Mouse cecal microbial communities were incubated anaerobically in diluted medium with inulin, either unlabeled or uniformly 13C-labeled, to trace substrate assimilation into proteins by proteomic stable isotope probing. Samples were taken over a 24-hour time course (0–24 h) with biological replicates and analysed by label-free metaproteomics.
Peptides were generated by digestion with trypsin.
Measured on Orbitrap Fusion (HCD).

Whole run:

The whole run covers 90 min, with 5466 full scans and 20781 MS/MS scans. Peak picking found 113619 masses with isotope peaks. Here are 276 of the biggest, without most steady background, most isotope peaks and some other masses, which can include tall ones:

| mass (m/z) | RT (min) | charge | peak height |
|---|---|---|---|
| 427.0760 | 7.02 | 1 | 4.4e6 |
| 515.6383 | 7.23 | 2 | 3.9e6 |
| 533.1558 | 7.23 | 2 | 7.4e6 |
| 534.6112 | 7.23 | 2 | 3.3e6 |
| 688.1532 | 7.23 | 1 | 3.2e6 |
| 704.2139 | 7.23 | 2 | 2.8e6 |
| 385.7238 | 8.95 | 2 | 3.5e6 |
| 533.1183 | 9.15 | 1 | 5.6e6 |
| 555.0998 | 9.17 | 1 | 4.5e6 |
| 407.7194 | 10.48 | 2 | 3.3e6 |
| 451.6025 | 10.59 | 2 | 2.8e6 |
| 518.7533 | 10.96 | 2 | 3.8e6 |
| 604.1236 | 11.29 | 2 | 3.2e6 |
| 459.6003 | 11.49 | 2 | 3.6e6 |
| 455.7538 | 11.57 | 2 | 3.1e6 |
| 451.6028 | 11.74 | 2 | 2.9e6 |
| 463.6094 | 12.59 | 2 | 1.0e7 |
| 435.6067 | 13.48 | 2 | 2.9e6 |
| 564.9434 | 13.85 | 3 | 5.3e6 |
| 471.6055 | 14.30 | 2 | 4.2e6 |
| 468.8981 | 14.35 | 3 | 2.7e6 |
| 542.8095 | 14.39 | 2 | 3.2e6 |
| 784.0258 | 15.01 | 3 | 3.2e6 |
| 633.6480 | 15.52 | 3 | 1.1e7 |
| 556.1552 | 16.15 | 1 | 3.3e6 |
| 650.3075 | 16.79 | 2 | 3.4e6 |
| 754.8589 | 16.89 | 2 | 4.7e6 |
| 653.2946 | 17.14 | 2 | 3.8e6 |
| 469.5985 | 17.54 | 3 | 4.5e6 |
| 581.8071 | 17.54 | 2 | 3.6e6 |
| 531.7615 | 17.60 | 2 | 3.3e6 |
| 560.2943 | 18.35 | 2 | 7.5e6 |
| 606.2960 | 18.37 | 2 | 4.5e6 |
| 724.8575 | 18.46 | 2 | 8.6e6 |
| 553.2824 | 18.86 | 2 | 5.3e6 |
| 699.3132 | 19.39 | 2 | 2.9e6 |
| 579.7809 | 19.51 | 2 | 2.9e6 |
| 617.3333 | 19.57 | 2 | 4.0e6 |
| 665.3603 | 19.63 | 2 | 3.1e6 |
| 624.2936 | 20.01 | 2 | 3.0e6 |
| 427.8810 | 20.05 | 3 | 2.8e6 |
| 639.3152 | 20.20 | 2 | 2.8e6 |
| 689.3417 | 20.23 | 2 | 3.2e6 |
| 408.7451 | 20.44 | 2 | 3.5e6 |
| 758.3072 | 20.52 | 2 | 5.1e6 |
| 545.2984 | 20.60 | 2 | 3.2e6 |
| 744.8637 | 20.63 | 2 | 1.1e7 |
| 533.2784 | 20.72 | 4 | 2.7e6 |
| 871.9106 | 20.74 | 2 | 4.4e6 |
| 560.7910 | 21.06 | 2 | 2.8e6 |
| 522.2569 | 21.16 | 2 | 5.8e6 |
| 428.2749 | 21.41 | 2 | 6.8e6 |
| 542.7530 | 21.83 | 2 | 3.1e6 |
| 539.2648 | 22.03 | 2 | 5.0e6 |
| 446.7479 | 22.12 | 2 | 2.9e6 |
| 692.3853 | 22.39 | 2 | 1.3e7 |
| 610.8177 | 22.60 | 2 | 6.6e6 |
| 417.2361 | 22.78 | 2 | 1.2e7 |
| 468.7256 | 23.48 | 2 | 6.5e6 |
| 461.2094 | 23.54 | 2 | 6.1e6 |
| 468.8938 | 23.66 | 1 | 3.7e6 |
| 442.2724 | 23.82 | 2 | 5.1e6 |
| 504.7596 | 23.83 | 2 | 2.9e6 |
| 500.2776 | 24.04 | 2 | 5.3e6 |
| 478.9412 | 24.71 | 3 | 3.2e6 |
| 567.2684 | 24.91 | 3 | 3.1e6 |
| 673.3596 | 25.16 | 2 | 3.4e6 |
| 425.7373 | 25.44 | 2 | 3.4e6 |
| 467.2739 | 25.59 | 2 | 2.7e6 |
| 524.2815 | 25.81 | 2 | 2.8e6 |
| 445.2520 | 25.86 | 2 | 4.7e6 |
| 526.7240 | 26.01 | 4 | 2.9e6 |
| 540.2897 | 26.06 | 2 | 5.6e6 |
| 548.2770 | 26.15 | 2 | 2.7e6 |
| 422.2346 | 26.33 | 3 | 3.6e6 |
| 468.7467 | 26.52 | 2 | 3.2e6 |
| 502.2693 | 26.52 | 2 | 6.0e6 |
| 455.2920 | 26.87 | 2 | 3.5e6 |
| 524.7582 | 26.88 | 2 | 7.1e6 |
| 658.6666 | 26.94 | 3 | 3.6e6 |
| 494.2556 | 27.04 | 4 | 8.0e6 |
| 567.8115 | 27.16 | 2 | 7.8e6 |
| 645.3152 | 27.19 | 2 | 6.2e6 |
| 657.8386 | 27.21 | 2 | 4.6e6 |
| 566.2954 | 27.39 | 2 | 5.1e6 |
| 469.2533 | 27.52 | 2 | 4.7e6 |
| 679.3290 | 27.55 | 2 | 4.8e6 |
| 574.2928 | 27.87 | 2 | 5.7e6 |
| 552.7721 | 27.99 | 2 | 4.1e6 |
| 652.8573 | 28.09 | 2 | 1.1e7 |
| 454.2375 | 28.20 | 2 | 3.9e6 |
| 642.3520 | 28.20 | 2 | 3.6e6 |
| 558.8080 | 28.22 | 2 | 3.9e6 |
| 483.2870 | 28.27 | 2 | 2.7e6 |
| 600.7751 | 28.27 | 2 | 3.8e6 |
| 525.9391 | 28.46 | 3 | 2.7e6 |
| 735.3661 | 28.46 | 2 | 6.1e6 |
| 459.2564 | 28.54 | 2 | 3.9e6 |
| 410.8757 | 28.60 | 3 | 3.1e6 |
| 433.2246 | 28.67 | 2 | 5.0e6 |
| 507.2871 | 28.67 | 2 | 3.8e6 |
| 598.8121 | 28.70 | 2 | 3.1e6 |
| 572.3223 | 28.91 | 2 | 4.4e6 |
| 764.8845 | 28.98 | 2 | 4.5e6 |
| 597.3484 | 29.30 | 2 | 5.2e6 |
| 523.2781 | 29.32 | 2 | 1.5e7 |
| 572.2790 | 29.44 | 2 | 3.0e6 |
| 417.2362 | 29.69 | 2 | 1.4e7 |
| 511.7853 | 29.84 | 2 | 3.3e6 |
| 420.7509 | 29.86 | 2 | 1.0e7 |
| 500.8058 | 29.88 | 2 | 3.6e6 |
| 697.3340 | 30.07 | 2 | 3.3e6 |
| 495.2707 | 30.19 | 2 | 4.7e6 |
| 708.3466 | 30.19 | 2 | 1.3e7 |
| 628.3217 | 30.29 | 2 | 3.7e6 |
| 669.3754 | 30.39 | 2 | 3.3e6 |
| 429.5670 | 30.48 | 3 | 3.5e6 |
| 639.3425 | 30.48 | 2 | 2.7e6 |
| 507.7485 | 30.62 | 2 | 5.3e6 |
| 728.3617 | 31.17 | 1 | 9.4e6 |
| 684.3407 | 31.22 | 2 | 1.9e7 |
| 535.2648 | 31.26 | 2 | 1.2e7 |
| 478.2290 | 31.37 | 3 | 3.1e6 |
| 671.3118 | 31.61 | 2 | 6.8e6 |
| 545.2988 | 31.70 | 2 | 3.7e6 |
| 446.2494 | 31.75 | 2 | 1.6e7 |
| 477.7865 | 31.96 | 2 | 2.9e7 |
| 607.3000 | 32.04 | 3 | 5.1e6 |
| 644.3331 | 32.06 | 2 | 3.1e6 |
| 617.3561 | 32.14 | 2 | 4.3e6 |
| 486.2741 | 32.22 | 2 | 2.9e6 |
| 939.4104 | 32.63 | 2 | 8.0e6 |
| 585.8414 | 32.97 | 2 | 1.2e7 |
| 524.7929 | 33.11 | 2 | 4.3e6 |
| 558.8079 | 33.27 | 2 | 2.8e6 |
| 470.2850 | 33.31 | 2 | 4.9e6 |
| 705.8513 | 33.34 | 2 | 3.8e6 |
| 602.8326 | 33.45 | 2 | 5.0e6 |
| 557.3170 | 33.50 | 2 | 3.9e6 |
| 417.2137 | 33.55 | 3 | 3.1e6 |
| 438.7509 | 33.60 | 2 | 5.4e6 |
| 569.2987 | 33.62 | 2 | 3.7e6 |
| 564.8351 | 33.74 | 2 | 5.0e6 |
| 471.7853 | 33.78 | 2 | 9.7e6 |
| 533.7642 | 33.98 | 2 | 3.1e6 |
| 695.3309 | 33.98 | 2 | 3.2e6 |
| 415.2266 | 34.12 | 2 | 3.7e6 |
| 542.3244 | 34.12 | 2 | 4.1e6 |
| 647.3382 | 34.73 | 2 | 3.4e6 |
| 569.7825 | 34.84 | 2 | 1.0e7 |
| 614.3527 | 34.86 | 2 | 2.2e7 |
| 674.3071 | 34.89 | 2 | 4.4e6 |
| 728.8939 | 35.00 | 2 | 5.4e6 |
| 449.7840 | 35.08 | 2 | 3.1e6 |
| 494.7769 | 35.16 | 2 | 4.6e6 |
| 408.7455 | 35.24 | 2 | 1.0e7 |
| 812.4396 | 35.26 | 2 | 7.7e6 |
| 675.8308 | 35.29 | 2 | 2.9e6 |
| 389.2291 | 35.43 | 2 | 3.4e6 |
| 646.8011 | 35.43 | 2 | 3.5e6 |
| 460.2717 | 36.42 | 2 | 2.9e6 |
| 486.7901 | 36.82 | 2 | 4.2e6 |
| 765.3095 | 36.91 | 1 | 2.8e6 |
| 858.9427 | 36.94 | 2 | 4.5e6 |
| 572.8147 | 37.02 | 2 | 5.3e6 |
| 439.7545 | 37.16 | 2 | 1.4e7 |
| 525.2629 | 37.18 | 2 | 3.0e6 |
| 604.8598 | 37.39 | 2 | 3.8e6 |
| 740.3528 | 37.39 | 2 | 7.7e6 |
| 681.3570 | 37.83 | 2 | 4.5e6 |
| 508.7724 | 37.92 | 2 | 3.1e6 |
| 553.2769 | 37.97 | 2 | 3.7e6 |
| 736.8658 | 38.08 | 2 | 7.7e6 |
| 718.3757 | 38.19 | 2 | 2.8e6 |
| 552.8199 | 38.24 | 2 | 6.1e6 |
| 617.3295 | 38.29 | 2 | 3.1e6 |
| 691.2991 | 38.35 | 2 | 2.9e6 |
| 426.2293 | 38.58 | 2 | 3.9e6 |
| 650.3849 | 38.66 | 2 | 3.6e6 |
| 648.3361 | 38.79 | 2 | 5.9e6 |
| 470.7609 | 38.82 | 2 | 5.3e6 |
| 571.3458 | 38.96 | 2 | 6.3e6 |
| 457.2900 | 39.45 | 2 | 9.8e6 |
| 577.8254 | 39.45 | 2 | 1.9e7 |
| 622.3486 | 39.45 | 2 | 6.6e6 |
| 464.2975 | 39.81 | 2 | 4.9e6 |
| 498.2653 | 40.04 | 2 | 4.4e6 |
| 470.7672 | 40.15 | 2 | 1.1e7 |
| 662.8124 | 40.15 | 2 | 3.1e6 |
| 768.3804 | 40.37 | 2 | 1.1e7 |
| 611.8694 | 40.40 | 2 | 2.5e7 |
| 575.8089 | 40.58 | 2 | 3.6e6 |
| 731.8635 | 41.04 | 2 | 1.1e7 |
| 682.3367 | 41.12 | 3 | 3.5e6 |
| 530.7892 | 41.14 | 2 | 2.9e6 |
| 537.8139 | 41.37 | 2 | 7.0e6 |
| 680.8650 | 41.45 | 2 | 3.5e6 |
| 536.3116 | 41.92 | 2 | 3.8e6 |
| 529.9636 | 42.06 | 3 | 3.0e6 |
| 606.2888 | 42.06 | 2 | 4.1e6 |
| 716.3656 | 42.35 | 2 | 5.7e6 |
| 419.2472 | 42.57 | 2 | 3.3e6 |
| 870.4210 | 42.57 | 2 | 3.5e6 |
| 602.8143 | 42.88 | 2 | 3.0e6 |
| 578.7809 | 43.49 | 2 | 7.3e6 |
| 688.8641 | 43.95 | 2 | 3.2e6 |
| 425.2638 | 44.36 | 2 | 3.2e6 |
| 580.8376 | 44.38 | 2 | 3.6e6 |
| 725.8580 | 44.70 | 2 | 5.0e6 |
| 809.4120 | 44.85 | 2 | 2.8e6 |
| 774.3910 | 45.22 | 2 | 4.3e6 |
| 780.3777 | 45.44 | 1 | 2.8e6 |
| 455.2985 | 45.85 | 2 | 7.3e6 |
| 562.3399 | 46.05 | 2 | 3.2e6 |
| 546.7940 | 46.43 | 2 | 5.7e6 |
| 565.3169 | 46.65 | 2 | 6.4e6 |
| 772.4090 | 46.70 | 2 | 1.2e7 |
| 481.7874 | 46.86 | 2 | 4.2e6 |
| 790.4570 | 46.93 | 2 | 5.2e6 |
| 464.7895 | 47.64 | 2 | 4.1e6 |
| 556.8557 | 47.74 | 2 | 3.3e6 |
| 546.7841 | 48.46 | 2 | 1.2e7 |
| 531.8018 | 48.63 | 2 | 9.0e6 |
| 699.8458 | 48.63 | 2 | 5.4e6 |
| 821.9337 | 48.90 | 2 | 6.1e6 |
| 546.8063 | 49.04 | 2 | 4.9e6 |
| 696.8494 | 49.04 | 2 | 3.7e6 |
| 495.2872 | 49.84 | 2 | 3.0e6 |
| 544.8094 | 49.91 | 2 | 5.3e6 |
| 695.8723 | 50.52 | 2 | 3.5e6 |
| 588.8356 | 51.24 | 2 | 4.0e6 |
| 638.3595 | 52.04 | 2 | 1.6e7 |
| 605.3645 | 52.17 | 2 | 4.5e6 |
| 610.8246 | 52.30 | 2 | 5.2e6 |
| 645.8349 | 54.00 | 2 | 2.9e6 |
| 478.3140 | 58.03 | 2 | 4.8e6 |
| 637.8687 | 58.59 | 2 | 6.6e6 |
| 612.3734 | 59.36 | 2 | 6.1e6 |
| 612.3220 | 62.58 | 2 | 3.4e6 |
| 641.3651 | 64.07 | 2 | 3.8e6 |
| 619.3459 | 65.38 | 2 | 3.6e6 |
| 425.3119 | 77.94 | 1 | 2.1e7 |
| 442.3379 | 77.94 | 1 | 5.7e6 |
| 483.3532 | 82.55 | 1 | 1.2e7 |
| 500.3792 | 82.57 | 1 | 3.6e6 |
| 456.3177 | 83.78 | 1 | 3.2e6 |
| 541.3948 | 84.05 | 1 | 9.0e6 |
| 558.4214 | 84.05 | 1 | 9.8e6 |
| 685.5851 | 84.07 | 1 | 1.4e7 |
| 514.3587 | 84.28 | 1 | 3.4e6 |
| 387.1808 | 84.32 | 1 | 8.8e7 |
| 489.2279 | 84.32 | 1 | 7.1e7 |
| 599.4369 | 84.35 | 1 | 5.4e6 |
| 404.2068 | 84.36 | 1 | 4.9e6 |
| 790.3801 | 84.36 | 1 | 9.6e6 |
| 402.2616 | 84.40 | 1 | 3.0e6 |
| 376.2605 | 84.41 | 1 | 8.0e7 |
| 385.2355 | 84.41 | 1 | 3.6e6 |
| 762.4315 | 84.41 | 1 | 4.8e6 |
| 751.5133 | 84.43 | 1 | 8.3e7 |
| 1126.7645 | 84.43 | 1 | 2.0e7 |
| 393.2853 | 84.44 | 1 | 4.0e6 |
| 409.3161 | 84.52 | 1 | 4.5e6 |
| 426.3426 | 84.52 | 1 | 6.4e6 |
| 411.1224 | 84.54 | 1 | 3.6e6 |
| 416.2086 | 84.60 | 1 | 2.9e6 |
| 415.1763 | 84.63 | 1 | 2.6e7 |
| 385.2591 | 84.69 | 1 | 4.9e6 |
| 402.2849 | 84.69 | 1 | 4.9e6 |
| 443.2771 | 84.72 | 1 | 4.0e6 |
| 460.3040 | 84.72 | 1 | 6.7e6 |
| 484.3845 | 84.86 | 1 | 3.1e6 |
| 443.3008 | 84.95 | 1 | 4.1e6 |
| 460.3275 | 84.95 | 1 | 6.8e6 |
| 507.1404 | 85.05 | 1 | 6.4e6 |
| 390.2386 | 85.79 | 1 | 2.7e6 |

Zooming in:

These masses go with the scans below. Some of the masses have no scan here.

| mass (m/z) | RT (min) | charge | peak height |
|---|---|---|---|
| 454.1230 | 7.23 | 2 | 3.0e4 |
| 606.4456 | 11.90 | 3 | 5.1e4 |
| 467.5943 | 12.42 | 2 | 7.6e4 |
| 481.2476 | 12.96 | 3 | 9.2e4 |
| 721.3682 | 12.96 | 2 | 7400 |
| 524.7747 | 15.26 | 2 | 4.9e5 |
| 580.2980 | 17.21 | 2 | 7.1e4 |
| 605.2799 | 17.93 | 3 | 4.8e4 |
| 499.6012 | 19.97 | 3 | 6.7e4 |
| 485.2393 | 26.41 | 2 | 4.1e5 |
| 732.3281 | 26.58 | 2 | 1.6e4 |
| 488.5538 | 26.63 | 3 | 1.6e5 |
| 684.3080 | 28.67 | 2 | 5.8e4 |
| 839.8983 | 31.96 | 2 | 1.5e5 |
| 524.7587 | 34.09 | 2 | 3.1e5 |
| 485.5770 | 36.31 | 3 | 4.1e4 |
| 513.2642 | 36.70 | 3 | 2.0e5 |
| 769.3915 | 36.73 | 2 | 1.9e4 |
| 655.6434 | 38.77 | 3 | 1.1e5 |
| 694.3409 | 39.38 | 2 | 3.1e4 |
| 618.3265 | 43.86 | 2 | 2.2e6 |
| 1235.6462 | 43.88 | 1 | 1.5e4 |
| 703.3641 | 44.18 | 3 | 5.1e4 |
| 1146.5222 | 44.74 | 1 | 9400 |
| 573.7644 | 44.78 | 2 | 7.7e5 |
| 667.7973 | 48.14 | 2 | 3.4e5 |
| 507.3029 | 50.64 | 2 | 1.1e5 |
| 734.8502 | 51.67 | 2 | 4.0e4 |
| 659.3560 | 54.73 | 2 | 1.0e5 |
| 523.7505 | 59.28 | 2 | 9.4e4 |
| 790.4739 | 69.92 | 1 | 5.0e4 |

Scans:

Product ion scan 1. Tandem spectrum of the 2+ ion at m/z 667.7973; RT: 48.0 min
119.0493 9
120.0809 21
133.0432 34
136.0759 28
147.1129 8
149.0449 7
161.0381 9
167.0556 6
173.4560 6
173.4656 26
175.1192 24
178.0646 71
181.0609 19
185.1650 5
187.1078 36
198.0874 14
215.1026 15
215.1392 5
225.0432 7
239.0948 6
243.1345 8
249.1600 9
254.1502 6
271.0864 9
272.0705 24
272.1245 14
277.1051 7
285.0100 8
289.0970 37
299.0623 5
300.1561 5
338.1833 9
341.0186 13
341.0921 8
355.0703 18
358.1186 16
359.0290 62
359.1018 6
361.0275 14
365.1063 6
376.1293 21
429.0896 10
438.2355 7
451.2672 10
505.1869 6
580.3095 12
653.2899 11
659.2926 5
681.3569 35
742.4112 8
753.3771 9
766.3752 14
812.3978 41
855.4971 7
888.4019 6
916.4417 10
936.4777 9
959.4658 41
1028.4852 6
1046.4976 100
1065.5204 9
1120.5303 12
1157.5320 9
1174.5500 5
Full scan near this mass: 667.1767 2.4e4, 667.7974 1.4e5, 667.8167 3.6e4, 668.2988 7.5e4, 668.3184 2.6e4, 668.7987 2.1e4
Sequence: C(cam)QSFMTELYR (99%)
Ions assigned:
175.1192 → y1
338.1833 → y2
451.2672 → y3
580.3095 → y4
681.3569 → y5
812.3978 → y6
959.4658 → y7
1046.4976 → y8
1174.5500 → y9
289.0970 → b2
376.1293 → b3
1028.4852 → y8-H2O
1157.5320 → y9-NH3
271.0864 → b2-H2O
272.0705 → b2-NH3
358.1186 → b3-H2O
359.1018 → b3-NH3
505.1869 → b4-H2O
133.0432 → a1
215.1392 → internal EL-CO
243.1345 → internal EL
120.0809 → F immonium
136.0759 → Y immonium

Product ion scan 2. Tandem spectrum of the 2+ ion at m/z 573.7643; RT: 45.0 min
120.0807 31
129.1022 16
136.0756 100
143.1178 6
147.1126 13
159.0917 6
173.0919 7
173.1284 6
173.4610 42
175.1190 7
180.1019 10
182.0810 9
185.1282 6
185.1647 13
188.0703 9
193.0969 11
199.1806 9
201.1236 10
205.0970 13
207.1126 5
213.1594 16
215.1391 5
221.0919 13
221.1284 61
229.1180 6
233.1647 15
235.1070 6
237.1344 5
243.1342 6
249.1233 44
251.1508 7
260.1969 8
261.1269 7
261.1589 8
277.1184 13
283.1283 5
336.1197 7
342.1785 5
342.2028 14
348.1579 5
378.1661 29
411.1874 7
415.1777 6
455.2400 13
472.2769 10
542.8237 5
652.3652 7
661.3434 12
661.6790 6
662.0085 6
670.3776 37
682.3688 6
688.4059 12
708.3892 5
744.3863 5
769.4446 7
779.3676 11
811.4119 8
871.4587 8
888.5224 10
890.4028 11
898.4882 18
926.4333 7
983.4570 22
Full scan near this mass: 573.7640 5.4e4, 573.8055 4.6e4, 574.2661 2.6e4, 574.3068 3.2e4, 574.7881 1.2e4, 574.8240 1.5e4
Sequence: YGDEQVHIW (95%)
Ions assigned:
205.0970 → y1
455.2400 → y3
682.3688 → y5
811.4119 → y6
926.4333 → y7
983.4570 → y8
221.0919 → b2
336.1197 → b3
415.1777 → b7++
193.0969 → a2
136.0756 → Y immonium
159.0917 → W immonium

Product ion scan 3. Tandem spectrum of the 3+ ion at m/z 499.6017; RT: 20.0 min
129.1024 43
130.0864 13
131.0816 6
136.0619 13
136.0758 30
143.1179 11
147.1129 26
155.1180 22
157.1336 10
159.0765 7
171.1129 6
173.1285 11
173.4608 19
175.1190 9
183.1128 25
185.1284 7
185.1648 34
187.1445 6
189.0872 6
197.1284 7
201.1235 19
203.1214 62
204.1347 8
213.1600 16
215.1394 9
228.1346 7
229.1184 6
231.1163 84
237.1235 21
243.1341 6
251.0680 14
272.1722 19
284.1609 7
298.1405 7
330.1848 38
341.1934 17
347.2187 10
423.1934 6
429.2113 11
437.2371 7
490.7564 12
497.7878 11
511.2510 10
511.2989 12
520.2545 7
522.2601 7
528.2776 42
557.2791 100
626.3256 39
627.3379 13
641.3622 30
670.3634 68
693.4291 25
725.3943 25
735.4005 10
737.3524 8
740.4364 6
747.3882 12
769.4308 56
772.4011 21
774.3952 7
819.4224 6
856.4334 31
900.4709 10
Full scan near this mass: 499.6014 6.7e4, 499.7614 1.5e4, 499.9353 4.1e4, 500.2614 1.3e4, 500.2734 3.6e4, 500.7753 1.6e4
Sequence: KGDQVIMVDGLHGK (99%)
Ions assigned:
147.1129 → y1
204.1347 → y2
341.1934 → y3
511.2989 → y5
626.3256 → y6
725.3943 → y7
856.4334 → y8
429.2113 → b4
528.2776 → b5
641.3622 → b6
772.4011 → b7
522.2601 → b10++
129.1024 → y1-H2O
130.0864 → y1-NH3
511.2510 → b5-NH3

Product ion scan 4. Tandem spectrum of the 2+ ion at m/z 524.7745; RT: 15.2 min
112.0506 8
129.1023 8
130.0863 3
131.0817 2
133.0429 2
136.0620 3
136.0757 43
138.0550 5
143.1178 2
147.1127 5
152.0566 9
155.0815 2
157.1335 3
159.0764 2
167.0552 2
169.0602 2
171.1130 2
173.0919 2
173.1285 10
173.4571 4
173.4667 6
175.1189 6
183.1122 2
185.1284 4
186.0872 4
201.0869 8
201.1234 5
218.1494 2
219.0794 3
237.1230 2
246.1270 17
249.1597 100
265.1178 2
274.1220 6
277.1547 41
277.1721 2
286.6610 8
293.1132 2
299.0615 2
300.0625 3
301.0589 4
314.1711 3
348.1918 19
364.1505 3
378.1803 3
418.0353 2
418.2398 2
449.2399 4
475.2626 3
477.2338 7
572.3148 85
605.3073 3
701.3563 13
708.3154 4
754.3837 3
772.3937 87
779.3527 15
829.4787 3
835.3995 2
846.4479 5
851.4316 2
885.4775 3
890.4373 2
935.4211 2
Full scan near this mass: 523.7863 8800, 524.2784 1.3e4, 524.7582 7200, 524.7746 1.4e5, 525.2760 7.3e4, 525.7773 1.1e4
Sequence: YIAEPGGSVR (99%)
Ions assigned:
175.1189 → y1
418.2398 → y4
475.2626 → y5
572.3148 → y6
286.6610 → y6++
701.3563 → y7
772.3937 → y8
885.4775 → y9
277.1547 → b2
348.1918 → b3
477.2338 → b4
754.3837 → y8-H2O
249.1597 → a2
449.2399 → a4
155.0815 → internal PG
157.1335 → internal IA-CO
173.0919 → internal AE-CO
185.1284 → internal IA
201.0869 → internal AE
314.1711 → internal IAE
136.0757 → Y immonium

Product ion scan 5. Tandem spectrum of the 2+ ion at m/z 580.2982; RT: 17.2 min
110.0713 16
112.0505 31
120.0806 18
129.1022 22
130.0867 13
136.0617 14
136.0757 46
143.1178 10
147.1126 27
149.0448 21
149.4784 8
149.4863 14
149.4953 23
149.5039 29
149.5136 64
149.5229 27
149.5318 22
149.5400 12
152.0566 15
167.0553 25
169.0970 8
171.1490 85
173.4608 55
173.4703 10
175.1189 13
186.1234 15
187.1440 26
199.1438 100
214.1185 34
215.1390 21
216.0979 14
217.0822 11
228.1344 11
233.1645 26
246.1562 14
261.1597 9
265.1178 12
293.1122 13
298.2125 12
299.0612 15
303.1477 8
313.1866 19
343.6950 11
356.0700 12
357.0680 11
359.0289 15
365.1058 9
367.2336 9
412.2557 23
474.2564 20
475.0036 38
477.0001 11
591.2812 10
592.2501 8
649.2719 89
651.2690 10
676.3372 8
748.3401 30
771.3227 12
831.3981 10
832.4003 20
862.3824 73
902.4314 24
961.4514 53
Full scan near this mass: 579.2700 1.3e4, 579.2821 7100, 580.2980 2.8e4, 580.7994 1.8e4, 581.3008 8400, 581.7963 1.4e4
Sequence: VVVNVGC(cam)GEAR (99%)
Ions assigned:
175.1189 → y1
246.1562 → y2
592.2501 → y5
649.2719 → y6
748.3401 → y7
862.3824 → y8
961.4514 → y9
199.1438 → b2
298.2125 → b3
412.2557 → b4
171.1490 → a2
313.1866 → internal VVN

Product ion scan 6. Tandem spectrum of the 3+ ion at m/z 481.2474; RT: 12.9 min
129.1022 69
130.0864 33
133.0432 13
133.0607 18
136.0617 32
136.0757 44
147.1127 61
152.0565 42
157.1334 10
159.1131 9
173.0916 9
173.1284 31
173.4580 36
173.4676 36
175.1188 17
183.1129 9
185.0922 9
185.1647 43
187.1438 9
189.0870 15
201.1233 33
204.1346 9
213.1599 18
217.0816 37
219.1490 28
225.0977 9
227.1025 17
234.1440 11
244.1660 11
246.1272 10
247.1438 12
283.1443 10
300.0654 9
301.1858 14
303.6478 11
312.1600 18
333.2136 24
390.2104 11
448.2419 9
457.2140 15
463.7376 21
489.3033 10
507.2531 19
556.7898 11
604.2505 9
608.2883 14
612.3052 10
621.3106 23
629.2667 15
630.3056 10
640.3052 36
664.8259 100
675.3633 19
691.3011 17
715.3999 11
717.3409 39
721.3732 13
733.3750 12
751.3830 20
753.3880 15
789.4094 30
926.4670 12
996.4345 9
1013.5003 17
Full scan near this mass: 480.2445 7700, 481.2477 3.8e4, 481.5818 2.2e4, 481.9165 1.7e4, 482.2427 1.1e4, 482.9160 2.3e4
Sequence: ISEVSHNVQDSVK (99%)
Ions assigned:
147.1127 → y1
333.2136 → y3
448.2419 → y4
675.3633 → y6
789.4094 → y7
926.4670 → y8
463.7376 → y8++
1013.5003 → y9
507.2531 → y9++
556.7898 → y10++
621.3106 → y11++
664.8259 → y12++
201.1233 → b2
129.1022 → y1-H2O
130.0864 → y1-NH3
612.3052 → y11-H2O++
183.1129 → b2-H2O
173.1284 → a2

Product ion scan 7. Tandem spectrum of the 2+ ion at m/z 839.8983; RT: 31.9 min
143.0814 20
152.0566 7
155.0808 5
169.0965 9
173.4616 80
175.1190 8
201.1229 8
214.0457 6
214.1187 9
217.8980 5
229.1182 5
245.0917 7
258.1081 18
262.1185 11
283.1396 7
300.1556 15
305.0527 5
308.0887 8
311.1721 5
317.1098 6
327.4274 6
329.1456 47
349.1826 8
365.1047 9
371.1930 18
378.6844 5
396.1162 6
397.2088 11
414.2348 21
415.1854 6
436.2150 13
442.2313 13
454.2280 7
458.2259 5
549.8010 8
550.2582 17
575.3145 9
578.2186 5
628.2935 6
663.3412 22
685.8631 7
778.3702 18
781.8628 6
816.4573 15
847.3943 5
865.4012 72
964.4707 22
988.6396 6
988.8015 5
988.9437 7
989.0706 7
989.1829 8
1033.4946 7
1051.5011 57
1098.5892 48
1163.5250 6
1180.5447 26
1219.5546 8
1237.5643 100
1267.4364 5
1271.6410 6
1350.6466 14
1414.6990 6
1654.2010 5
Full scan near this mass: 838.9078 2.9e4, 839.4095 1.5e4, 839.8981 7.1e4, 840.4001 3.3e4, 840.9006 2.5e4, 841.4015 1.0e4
Sequence: AAADLGESVSDINSSSR (99%)
Ions assigned:
175.1190 → y1
349.1826 → y3
436.2150 → y4
550.2582 → y5
663.3412 → y6
778.3702 → y7
865.4012 → y8
964.4707 → y9
1051.5011 → y10
1180.5447 → y11
1237.5643 → y12
1350.6466 → y13
143.0814 → b2
214.1187 → b3
329.1456 → b4
442.2313 → b5
628.2935 → b7
847.3943 → y8-H2O
1033.4946 → y10-H2O
1163.5250 → y11-NH3
1219.5546 → y12-H2O
414.2348 → a5
201.1229 → internal DL-CO
229.1182 → internal DL
258.1081 → internal AAD
300.1556 → internal ADL
371.1930 → internal AADL
415.1854 → internal DLGE

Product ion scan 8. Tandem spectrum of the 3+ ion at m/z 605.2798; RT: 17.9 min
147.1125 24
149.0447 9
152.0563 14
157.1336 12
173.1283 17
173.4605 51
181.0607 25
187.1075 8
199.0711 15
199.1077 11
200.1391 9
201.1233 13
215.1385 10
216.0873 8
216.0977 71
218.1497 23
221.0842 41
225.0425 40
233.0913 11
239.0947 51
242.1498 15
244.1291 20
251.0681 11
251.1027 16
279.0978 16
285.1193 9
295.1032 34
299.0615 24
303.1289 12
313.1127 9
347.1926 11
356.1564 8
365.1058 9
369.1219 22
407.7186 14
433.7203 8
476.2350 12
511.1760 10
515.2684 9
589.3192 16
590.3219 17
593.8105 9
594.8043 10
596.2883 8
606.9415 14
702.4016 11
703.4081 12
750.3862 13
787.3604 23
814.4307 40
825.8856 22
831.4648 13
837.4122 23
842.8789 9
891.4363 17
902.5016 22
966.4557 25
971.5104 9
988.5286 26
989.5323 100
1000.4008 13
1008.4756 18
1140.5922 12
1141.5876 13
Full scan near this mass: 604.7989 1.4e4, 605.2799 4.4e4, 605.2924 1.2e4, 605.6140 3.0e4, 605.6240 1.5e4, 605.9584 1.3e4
Sequence: YDEEHPTQPIQEEAK (98%)
Ions assigned:
147.1125 → y1
218.1497 → y2
347.1926 → y3
476.2350 → y4
814.4307 → y7
407.7186 → y7++
1140.5922 → y10
825.8856 → y14++
279.0978 → b2
1000.4008 → b8
200.1391 → y2-H2O
201.1233 → y2-NH3
251.1027 → a2
1141.5876 → y10 isotope

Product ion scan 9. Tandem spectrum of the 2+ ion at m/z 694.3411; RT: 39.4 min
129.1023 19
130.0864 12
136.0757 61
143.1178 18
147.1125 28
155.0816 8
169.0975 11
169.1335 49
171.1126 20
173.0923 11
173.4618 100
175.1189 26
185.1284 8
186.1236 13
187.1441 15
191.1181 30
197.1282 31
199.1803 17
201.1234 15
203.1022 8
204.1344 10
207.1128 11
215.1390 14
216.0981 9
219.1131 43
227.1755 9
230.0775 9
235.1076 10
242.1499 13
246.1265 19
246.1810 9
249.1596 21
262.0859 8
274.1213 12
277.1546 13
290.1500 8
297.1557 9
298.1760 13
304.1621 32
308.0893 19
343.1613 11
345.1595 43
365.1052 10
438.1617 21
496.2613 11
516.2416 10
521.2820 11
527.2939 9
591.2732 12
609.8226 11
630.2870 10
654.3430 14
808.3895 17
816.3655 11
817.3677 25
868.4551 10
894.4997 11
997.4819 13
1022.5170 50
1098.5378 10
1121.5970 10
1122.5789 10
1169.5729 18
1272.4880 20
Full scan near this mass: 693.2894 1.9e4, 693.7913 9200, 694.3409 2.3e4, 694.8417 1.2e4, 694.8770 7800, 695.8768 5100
Sequence: FAATEDVFTTTGK (98%)
Ions assigned:
147.1125 → y1
204.1344 → y2
654.3430 → y6
868.4551 → y8
997.4819 → y9
1098.5378 → y10
1169.5729 → y11
219.1131 → b2
290.1500 → b3
129.1023 → y1-H2O
130.0864 → y1-NH3
186.1236 → y2-H2O
191.1181 → a2

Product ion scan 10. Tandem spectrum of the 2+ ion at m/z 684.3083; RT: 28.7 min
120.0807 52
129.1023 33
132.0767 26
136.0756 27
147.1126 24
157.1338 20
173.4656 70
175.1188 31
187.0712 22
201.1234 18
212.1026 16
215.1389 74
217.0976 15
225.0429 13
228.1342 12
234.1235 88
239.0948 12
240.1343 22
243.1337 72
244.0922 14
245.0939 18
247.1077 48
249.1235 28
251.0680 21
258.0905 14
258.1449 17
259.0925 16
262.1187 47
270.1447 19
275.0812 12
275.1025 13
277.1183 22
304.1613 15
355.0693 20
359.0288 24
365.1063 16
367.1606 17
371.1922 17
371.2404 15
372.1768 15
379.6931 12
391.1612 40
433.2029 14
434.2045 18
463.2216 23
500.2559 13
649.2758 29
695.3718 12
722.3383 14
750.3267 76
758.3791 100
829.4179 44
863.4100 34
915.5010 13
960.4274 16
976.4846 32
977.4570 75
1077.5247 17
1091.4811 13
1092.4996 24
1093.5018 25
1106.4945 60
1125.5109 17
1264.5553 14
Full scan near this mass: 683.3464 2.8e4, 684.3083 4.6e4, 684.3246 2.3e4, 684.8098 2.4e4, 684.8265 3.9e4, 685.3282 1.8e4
Sequence: NFENLTTDEER (99%)
Ions assigned:
175.1188 → y1
304.1613 → y2
433.2029 → y3
649.2758 → y5
750.3267 → y6
863.4100 → y7
977.4570 → y8
1106.4945 → y9
262.1187 → b2
391.1612 → b3
960.4274 → y8-NH3
245.0939 → b2-NH3
234.1235 → a2
120.0807 → F immonium

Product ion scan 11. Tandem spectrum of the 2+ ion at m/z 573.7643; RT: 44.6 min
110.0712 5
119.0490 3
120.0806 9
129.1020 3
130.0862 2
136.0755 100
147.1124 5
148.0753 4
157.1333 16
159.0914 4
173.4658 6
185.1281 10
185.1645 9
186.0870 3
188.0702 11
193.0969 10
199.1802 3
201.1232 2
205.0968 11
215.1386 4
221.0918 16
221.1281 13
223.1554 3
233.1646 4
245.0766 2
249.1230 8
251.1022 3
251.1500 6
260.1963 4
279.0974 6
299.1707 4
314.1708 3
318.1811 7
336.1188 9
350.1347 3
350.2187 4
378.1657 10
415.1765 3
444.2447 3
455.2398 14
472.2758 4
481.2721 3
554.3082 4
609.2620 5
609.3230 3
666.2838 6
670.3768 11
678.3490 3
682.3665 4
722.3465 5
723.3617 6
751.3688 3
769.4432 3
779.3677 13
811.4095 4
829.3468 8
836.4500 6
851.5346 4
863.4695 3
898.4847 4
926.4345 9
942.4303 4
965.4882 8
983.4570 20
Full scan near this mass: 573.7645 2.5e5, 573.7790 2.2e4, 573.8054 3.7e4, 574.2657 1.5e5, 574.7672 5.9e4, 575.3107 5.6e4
Same precursor as scan 2 and at about the same time. Shared peaks include that scan's b3, b7++, y1, y3, y5, y6, y7 and y8.
Sequence: YGDEQVHIW (99%)
Ions assigned:
205.0968 → y1
318.1811 → y2
455.2398 → y3
554.3082 → y4
682.3665 → y5
811.4095 → y6
926.4345 → y7
983.4570 → y8
221.0918 → b2
336.1188 → b3
829.3468 → b7
415.1765 → b7++
942.4303 → b8
193.0969 → a2
223.1554 → internal HI-CO
245.0766 → internal DE
251.1500 → internal HI
350.2187 → internal VHI
110.0712 → H immonium
136.0755 → Y immonium
159.0914 → W immonium

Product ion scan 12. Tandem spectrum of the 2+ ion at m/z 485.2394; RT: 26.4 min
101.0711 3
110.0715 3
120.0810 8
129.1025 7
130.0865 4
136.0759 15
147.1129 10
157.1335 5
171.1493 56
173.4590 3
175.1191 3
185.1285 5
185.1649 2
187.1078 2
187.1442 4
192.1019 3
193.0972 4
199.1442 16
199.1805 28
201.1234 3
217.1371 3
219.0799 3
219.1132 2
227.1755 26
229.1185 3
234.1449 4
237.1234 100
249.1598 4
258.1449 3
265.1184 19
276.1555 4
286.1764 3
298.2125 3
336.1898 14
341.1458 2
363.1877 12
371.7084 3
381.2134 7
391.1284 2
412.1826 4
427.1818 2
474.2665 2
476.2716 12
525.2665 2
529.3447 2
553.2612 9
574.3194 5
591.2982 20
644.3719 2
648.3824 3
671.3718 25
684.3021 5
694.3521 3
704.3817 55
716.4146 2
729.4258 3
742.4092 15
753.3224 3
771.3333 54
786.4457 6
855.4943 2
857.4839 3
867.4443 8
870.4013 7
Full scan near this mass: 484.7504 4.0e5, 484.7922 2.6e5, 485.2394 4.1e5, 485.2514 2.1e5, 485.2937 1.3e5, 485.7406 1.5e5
Sequence: VVSMGDFSK (98%)
Ions assigned:
147.1129 → y1
234.1449 → y2
381.2134 → y3
553.2612 → y5
684.3021 → y6
771.3333 → y7
870.4013 → y8
199.1442 → b2
286.1764 → b3
129.1025 → y1-H2O
130.0865 → y1-NH3
753.3224 → y7-H2O
171.1493 → a2
391.1284 → internal SMGD
120.0810 → F immonium

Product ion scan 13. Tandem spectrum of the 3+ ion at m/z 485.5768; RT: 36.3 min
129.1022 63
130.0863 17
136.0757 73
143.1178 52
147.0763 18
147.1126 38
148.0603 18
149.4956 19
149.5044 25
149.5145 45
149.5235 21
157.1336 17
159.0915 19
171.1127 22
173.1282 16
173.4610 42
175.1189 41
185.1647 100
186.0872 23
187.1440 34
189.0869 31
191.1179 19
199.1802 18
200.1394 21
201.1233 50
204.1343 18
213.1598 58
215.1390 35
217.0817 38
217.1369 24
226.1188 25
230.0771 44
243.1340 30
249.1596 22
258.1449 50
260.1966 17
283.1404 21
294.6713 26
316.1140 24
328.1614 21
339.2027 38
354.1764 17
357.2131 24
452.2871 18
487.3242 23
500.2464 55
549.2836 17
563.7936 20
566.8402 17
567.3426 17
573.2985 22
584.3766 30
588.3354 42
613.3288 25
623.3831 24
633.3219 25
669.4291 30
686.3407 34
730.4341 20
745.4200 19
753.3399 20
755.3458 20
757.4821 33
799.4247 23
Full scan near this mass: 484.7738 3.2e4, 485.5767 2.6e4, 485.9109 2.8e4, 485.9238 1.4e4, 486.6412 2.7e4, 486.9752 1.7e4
Sequence: DNVNNVIHC(cam)ITR (90%)
Ions assigned:
175.1189 → y1
549.2836 → y4
686.3407 → y5
799.4247 → y6
563.7936 → y9++
613.3288 → y10++
230.0771 → b2

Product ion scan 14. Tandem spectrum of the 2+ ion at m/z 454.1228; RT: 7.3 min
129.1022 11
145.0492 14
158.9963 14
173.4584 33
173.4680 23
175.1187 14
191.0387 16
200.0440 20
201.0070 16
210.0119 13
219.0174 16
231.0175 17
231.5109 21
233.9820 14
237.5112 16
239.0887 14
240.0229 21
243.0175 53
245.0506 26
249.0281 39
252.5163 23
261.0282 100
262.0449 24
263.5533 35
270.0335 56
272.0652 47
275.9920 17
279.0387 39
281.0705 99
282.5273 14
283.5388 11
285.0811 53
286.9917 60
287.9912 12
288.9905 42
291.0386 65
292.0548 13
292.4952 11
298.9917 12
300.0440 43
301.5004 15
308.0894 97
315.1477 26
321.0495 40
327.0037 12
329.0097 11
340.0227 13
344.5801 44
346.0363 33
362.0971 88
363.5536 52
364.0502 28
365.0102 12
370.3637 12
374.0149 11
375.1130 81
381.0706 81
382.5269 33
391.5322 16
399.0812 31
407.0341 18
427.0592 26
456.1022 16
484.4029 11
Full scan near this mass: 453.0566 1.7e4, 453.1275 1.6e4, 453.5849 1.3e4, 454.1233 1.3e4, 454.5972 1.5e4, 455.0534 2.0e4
Sequence: no confident match

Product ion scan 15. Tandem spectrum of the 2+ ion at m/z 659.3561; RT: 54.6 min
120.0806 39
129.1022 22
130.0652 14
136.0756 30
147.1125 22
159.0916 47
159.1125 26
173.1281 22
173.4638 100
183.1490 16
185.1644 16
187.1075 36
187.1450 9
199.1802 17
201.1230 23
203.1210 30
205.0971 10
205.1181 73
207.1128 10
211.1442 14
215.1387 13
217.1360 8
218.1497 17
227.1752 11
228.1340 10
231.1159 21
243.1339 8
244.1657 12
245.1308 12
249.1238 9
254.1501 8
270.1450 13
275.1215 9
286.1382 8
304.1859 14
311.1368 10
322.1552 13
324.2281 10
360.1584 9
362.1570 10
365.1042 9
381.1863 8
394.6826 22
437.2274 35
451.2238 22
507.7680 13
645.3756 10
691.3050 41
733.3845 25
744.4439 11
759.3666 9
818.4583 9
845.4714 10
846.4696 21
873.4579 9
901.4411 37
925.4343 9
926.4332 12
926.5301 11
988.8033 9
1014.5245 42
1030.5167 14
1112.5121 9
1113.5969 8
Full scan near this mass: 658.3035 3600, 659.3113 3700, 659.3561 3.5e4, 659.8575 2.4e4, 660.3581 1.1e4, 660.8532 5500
Sequence: FGDKENPLLVSV (99%)
Ions assigned:
205.1181 → y2
304.1859 → y3
205.0971 → b2
691.3050 → b6
394.6826 → b7++
901.4411 → b8
451.2238 → b8++
1014.5245 → b9
507.7680 → b9++
1113.5969 → b10
187.1075 → y2-H2O
324.2281 → internal PLL
120.0806 → F immonium

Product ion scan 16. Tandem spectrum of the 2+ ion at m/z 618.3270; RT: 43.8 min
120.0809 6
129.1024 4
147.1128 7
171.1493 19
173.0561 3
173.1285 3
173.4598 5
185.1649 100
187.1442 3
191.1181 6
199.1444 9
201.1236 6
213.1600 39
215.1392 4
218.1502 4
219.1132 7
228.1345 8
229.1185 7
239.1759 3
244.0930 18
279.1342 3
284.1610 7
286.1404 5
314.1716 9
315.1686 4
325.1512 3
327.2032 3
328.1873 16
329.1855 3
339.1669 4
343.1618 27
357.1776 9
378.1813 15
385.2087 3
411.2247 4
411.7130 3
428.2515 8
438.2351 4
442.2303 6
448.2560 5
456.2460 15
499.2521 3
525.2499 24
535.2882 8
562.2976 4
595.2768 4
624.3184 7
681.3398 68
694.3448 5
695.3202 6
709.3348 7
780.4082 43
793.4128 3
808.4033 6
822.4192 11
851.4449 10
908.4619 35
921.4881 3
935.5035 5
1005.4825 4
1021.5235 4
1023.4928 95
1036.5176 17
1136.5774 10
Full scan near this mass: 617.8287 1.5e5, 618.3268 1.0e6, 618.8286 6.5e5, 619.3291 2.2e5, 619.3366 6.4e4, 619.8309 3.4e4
Sequence: VLDGAVGVFC(cam)AK (99%)
Ions assigned:
147.1128 → y1
218.1502 → y2
378.1813 → y3
525.2499 → y4
624.3184 → y5
681.3398 → y6
780.4082 → y7
851.4449 → y8
908.4619 → y9
1023.4928 → y10
1136.5774 → y11
213.1600 → b2
328.1873 → b3
385.2087 → b4
456.2460 → b5
129.1024 → y1-H2O
201.1236 → y2-NH3
1005.4825 → y10-H2O
438.2351 → b5-H2O
185.1649 → a2
428.2515 → a5
173.0561 → internal DG
228.1345 → internal GAV
229.1185 → internal LD
244.0930 → internal DGA
286.1404 → internal LDG
327.2032 → internal AVGV
343.1618 → internal DGAV
357.1776 → internal LDGA
120.0809 → F immonium
Apparently also in the isolation window: VVDLLC(cam)PYQK [z=2] - b2 199.1444, b3 314.1716, y4 535.2882, y5 695.3202, y6 808.4033, y7 921.4881, y8 1036.5176

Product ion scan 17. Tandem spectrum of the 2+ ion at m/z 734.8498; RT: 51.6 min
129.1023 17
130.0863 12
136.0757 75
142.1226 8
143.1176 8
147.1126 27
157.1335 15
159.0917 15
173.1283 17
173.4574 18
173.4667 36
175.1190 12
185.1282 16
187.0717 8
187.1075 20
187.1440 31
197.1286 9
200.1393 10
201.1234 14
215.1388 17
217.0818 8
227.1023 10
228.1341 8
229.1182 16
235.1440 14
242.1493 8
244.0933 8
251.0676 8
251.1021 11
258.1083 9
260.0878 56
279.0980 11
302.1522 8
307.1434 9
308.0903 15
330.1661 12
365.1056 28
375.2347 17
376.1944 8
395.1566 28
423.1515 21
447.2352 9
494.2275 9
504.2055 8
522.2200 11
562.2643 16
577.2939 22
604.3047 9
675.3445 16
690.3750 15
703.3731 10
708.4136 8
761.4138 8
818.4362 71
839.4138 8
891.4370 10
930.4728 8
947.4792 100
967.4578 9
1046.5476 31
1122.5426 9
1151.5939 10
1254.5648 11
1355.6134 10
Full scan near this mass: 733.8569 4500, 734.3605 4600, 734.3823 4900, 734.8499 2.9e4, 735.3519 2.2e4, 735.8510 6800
Sequence: ITDATEYLDWNK (99%)
Ions assigned:
147.1126 → y1
447.2352 → y3
562.2643 → y4
675.3445 → y5
967.4578 → y7
1254.5648 → y10
1355.6134 → y11
215.1388 → b2
330.1661 → b3
129.1023 → y1-H2O
130.0863 → y1-NH3
197.1286 → b2-H2O
187.1440 → a2
136.0757 → Y immonium
159.0917 → W immonium

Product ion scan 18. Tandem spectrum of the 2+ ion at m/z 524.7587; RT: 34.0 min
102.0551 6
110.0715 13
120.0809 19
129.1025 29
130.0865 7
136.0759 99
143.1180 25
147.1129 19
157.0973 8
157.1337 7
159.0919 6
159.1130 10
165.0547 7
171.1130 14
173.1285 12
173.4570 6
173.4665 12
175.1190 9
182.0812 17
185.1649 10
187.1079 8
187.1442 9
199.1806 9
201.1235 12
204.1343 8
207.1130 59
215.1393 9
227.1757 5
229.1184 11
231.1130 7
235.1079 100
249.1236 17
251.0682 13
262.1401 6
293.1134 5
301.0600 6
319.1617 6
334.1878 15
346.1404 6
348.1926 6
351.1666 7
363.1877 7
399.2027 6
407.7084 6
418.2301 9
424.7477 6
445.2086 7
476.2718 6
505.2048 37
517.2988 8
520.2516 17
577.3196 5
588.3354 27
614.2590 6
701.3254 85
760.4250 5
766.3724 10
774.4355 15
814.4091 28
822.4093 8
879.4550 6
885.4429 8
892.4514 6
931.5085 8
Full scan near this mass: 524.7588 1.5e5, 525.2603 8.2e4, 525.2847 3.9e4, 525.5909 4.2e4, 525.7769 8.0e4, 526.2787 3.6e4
Sequence: YAIPVHGEY (98%)
Ions assigned:
182.0812 → y1
505.2048 → y4
701.3254 → y6
351.1666 → y6++
814.4091 → y7
407.7084 → y7++
885.4429 → y8
235.1079 → b2
348.1926 → b3
293.1134 → y2-H2O
207.1130 → a2
334.1878 → internal PVH
520.2516 → internal PVHGE
102.0551 → E immonium
110.0715 → H immonium
136.0759 → Y immonium

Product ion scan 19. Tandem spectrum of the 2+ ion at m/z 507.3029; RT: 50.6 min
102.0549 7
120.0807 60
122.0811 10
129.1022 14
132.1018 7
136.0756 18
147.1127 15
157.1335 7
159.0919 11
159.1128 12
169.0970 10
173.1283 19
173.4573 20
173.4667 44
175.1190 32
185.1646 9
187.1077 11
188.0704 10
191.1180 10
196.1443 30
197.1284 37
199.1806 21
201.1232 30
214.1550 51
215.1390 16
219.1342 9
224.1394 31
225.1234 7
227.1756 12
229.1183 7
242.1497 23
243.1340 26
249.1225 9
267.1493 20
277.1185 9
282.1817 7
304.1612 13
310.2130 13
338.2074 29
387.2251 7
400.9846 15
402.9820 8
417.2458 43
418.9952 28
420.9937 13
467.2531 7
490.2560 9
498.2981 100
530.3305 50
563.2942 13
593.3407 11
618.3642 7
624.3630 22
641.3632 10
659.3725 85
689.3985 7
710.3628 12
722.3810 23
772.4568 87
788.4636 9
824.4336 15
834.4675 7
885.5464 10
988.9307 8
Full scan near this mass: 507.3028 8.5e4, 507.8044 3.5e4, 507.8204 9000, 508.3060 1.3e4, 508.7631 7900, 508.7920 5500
Sequence: QLIELIER (98%)
Ions assigned:
175.1190 → y1
304.1612 → y2
417.2458 → y3
530.3305 → y4
659.3725 → y5
772.4568 → y6
885.5464 → y7
242.1497 → b2
641.3632 → y5-H2O
224.1394 → b2-H2O
225.1234 → b2-NH3
338.2074 → b3-NH3
467.2531 → b4-NH3
214.1550 → a2
498.2981 → precursor-H2O++
199.1806 → internal LI-CO
215.1390 → internal IE-CO
227.1756 → internal LI
243.1340 → internal IE
102.0549 → E immonium

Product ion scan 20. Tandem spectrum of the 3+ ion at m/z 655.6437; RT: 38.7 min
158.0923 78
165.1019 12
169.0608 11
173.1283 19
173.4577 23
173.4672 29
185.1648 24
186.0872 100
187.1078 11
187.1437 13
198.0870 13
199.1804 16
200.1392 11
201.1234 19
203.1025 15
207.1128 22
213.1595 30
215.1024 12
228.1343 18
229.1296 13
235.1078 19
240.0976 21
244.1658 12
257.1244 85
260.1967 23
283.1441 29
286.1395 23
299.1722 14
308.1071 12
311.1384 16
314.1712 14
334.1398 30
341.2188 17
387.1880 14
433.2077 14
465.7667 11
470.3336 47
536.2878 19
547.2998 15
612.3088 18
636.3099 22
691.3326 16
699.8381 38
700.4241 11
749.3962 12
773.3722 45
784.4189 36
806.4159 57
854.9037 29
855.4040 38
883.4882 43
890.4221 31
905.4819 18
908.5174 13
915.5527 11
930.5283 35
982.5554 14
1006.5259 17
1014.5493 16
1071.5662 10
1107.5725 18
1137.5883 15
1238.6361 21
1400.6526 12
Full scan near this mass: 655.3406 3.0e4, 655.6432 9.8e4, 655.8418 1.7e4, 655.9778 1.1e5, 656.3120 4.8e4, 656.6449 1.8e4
Sequence: NAAYFC(cam)TNDAHTEPLLK (99%)
Ions assigned:
260.1967 → y2
187.1437 → y3++
470.3336 → y4
700.4241 → y6
908.5174 → y8
1137.5883 → y10
1238.6361 → y11
699.8381 → y12++
773.3722 → y13++
854.9037 → y14++
890.4221 → y15++
186.0872 → b2
257.1244 → b3
1006.5259 → y9-NH3
169.0608 → b2-NH3
240.0976 → b3-NH3
158.0923 → a2
229.1296 → a3
207.1128 → internal AY-CO
235.1078 → internal AY
283.1441 → internal YF-CO
308.1071 → internal FC(cam)
311.1384 → internal YF
855.4040 → y14++ isotope

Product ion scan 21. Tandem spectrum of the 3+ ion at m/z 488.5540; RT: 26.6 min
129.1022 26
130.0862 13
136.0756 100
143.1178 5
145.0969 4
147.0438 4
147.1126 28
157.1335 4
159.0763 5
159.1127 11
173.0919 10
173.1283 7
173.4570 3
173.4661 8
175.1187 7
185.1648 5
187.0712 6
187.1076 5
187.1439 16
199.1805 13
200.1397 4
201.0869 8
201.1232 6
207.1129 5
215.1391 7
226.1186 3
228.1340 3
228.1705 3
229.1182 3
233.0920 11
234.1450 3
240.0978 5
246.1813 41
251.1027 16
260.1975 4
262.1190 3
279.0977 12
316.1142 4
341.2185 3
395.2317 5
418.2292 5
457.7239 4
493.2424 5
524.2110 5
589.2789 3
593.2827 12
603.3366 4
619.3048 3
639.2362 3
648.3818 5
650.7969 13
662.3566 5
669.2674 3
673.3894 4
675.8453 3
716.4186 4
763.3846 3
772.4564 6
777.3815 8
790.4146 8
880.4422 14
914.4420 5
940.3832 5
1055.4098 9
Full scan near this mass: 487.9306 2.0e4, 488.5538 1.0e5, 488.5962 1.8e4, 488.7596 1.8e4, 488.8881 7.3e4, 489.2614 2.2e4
Sequence: YDAEAHDMIGDVK (99%)
Ions assigned:
147.1126 → y1
246.1813 → y2
418.2292 → y4
662.3566 → y6
777.3815 → y7
914.4420 → y8
457.7239 → y8++
493.2424 → y9++
593.2827 → y11++
650.7969 → y12++
279.0977 → b2
129.1022 → y1-H2O
130.0862 → y1-NH3
228.1705 → y2-H2O
669.2674 → b6-H2O
251.1027 → a2
159.0763 → internal DA-CO
173.0919 → internal AE-CO
187.0712 → internal DA
201.0869 → internal AE
316.1142 → internal DAE
136.0756 → Y immonium

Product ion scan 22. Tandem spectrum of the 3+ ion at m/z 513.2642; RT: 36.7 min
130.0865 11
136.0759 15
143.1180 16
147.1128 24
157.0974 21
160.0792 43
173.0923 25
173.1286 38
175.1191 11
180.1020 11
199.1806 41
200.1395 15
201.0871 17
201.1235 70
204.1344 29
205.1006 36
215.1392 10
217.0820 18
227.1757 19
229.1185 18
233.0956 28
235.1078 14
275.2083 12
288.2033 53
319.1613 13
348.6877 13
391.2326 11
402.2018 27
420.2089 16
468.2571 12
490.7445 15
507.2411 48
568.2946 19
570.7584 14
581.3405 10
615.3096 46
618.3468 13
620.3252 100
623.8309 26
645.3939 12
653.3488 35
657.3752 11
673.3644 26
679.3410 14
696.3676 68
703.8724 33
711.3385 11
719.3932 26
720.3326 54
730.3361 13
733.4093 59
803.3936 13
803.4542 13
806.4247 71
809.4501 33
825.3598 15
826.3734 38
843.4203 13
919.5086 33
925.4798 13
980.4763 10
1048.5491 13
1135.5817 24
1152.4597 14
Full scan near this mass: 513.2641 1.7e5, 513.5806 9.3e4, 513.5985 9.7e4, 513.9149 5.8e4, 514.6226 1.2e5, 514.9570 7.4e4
Sequence: MTGLSELSTDDLKK (99%)
Ions assigned:
147.1128 → y1
275.2083 → y2
618.3468 → y5
719.3932 → y6
806.4247 → y7
919.5086 → y8
1048.5491 → y9
1135.5817 → y10
568.2946 → y10++
653.3488 → y12++
703.8724 → y13++
233.0956 → b2
130.0865 → y1-NH3
205.1006 → a2

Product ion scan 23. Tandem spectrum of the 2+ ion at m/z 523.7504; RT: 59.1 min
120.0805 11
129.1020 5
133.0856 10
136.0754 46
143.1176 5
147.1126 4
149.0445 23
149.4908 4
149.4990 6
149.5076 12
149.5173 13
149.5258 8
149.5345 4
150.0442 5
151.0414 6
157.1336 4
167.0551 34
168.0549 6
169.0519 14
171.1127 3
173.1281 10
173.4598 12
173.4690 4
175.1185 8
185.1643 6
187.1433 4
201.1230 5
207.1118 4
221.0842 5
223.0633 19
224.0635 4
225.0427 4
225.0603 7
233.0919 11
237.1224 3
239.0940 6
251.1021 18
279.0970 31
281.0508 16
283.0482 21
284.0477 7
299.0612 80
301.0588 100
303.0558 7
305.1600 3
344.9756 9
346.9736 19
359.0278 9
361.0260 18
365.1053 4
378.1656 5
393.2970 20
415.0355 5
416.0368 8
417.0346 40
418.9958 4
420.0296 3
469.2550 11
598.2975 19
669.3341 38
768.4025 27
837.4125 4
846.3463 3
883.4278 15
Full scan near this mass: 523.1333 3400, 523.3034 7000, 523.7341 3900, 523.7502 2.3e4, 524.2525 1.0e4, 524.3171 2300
Sequence: YDVAEFFR (99%)
Ions assigned:
175.1185 → y1
469.2550 → y3
598.2975 → y4
669.3341 → y5
768.4025 → y6
883.4278 → y7
279.0970 → b2
378.1656 → b3
305.1600 → y2-NH3
251.1021 → a2
120.0805 → F immonium
136.0754 → Y immonium

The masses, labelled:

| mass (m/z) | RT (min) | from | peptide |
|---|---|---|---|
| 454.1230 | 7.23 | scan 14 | unknown |
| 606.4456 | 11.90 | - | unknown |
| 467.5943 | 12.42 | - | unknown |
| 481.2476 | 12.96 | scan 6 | ISEVSHNVQDSVK |
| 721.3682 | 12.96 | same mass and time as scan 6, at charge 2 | ISEVSHNVQDSVK |
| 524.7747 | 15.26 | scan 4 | YIAEPGGSVR |
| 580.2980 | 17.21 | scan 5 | VVVNVGC(cam)GEAR |
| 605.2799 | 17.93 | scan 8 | YDEEHPTQPIQEEAK |
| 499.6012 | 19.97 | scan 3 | KGDQVIMVDGLHGK |
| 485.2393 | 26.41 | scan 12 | VVSMGDFSK |
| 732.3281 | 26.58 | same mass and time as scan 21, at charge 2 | YDAEAHDMIGDVK |
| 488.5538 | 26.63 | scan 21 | YDAEAHDMIGDVK |
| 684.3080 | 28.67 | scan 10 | NFENLTTDEER |
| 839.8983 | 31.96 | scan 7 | AAADLGESVSDINSSSR |
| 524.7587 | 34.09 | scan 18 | YAIPVHGEY |
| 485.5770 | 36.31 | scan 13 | DNVNNVIHC(cam)ITR |
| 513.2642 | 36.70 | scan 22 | MTGLSELSTDDLKK |
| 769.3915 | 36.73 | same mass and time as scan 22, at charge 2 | MTGLSELSTDDLKK |
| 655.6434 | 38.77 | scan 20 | NAAYFC(cam)TNDAHTEPLLK |
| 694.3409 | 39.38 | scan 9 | FAATEDVFTTTGK |
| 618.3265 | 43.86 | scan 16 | VLDGAVGVFC(cam)AK |
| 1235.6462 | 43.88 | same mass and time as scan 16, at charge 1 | VLDGAVGVFC(cam)AK |
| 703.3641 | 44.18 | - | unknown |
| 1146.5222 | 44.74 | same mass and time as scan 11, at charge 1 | YGDEQVHIW |
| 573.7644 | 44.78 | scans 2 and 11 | YGDEQVHIW |
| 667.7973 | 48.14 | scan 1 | C(cam)QSFMTELYR |
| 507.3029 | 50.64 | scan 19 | QLIELIER |
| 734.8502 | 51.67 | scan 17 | ITDATEYLDWNK |
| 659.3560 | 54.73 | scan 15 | FGDKENPLLVSV |
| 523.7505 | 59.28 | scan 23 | YDVAEFFR |
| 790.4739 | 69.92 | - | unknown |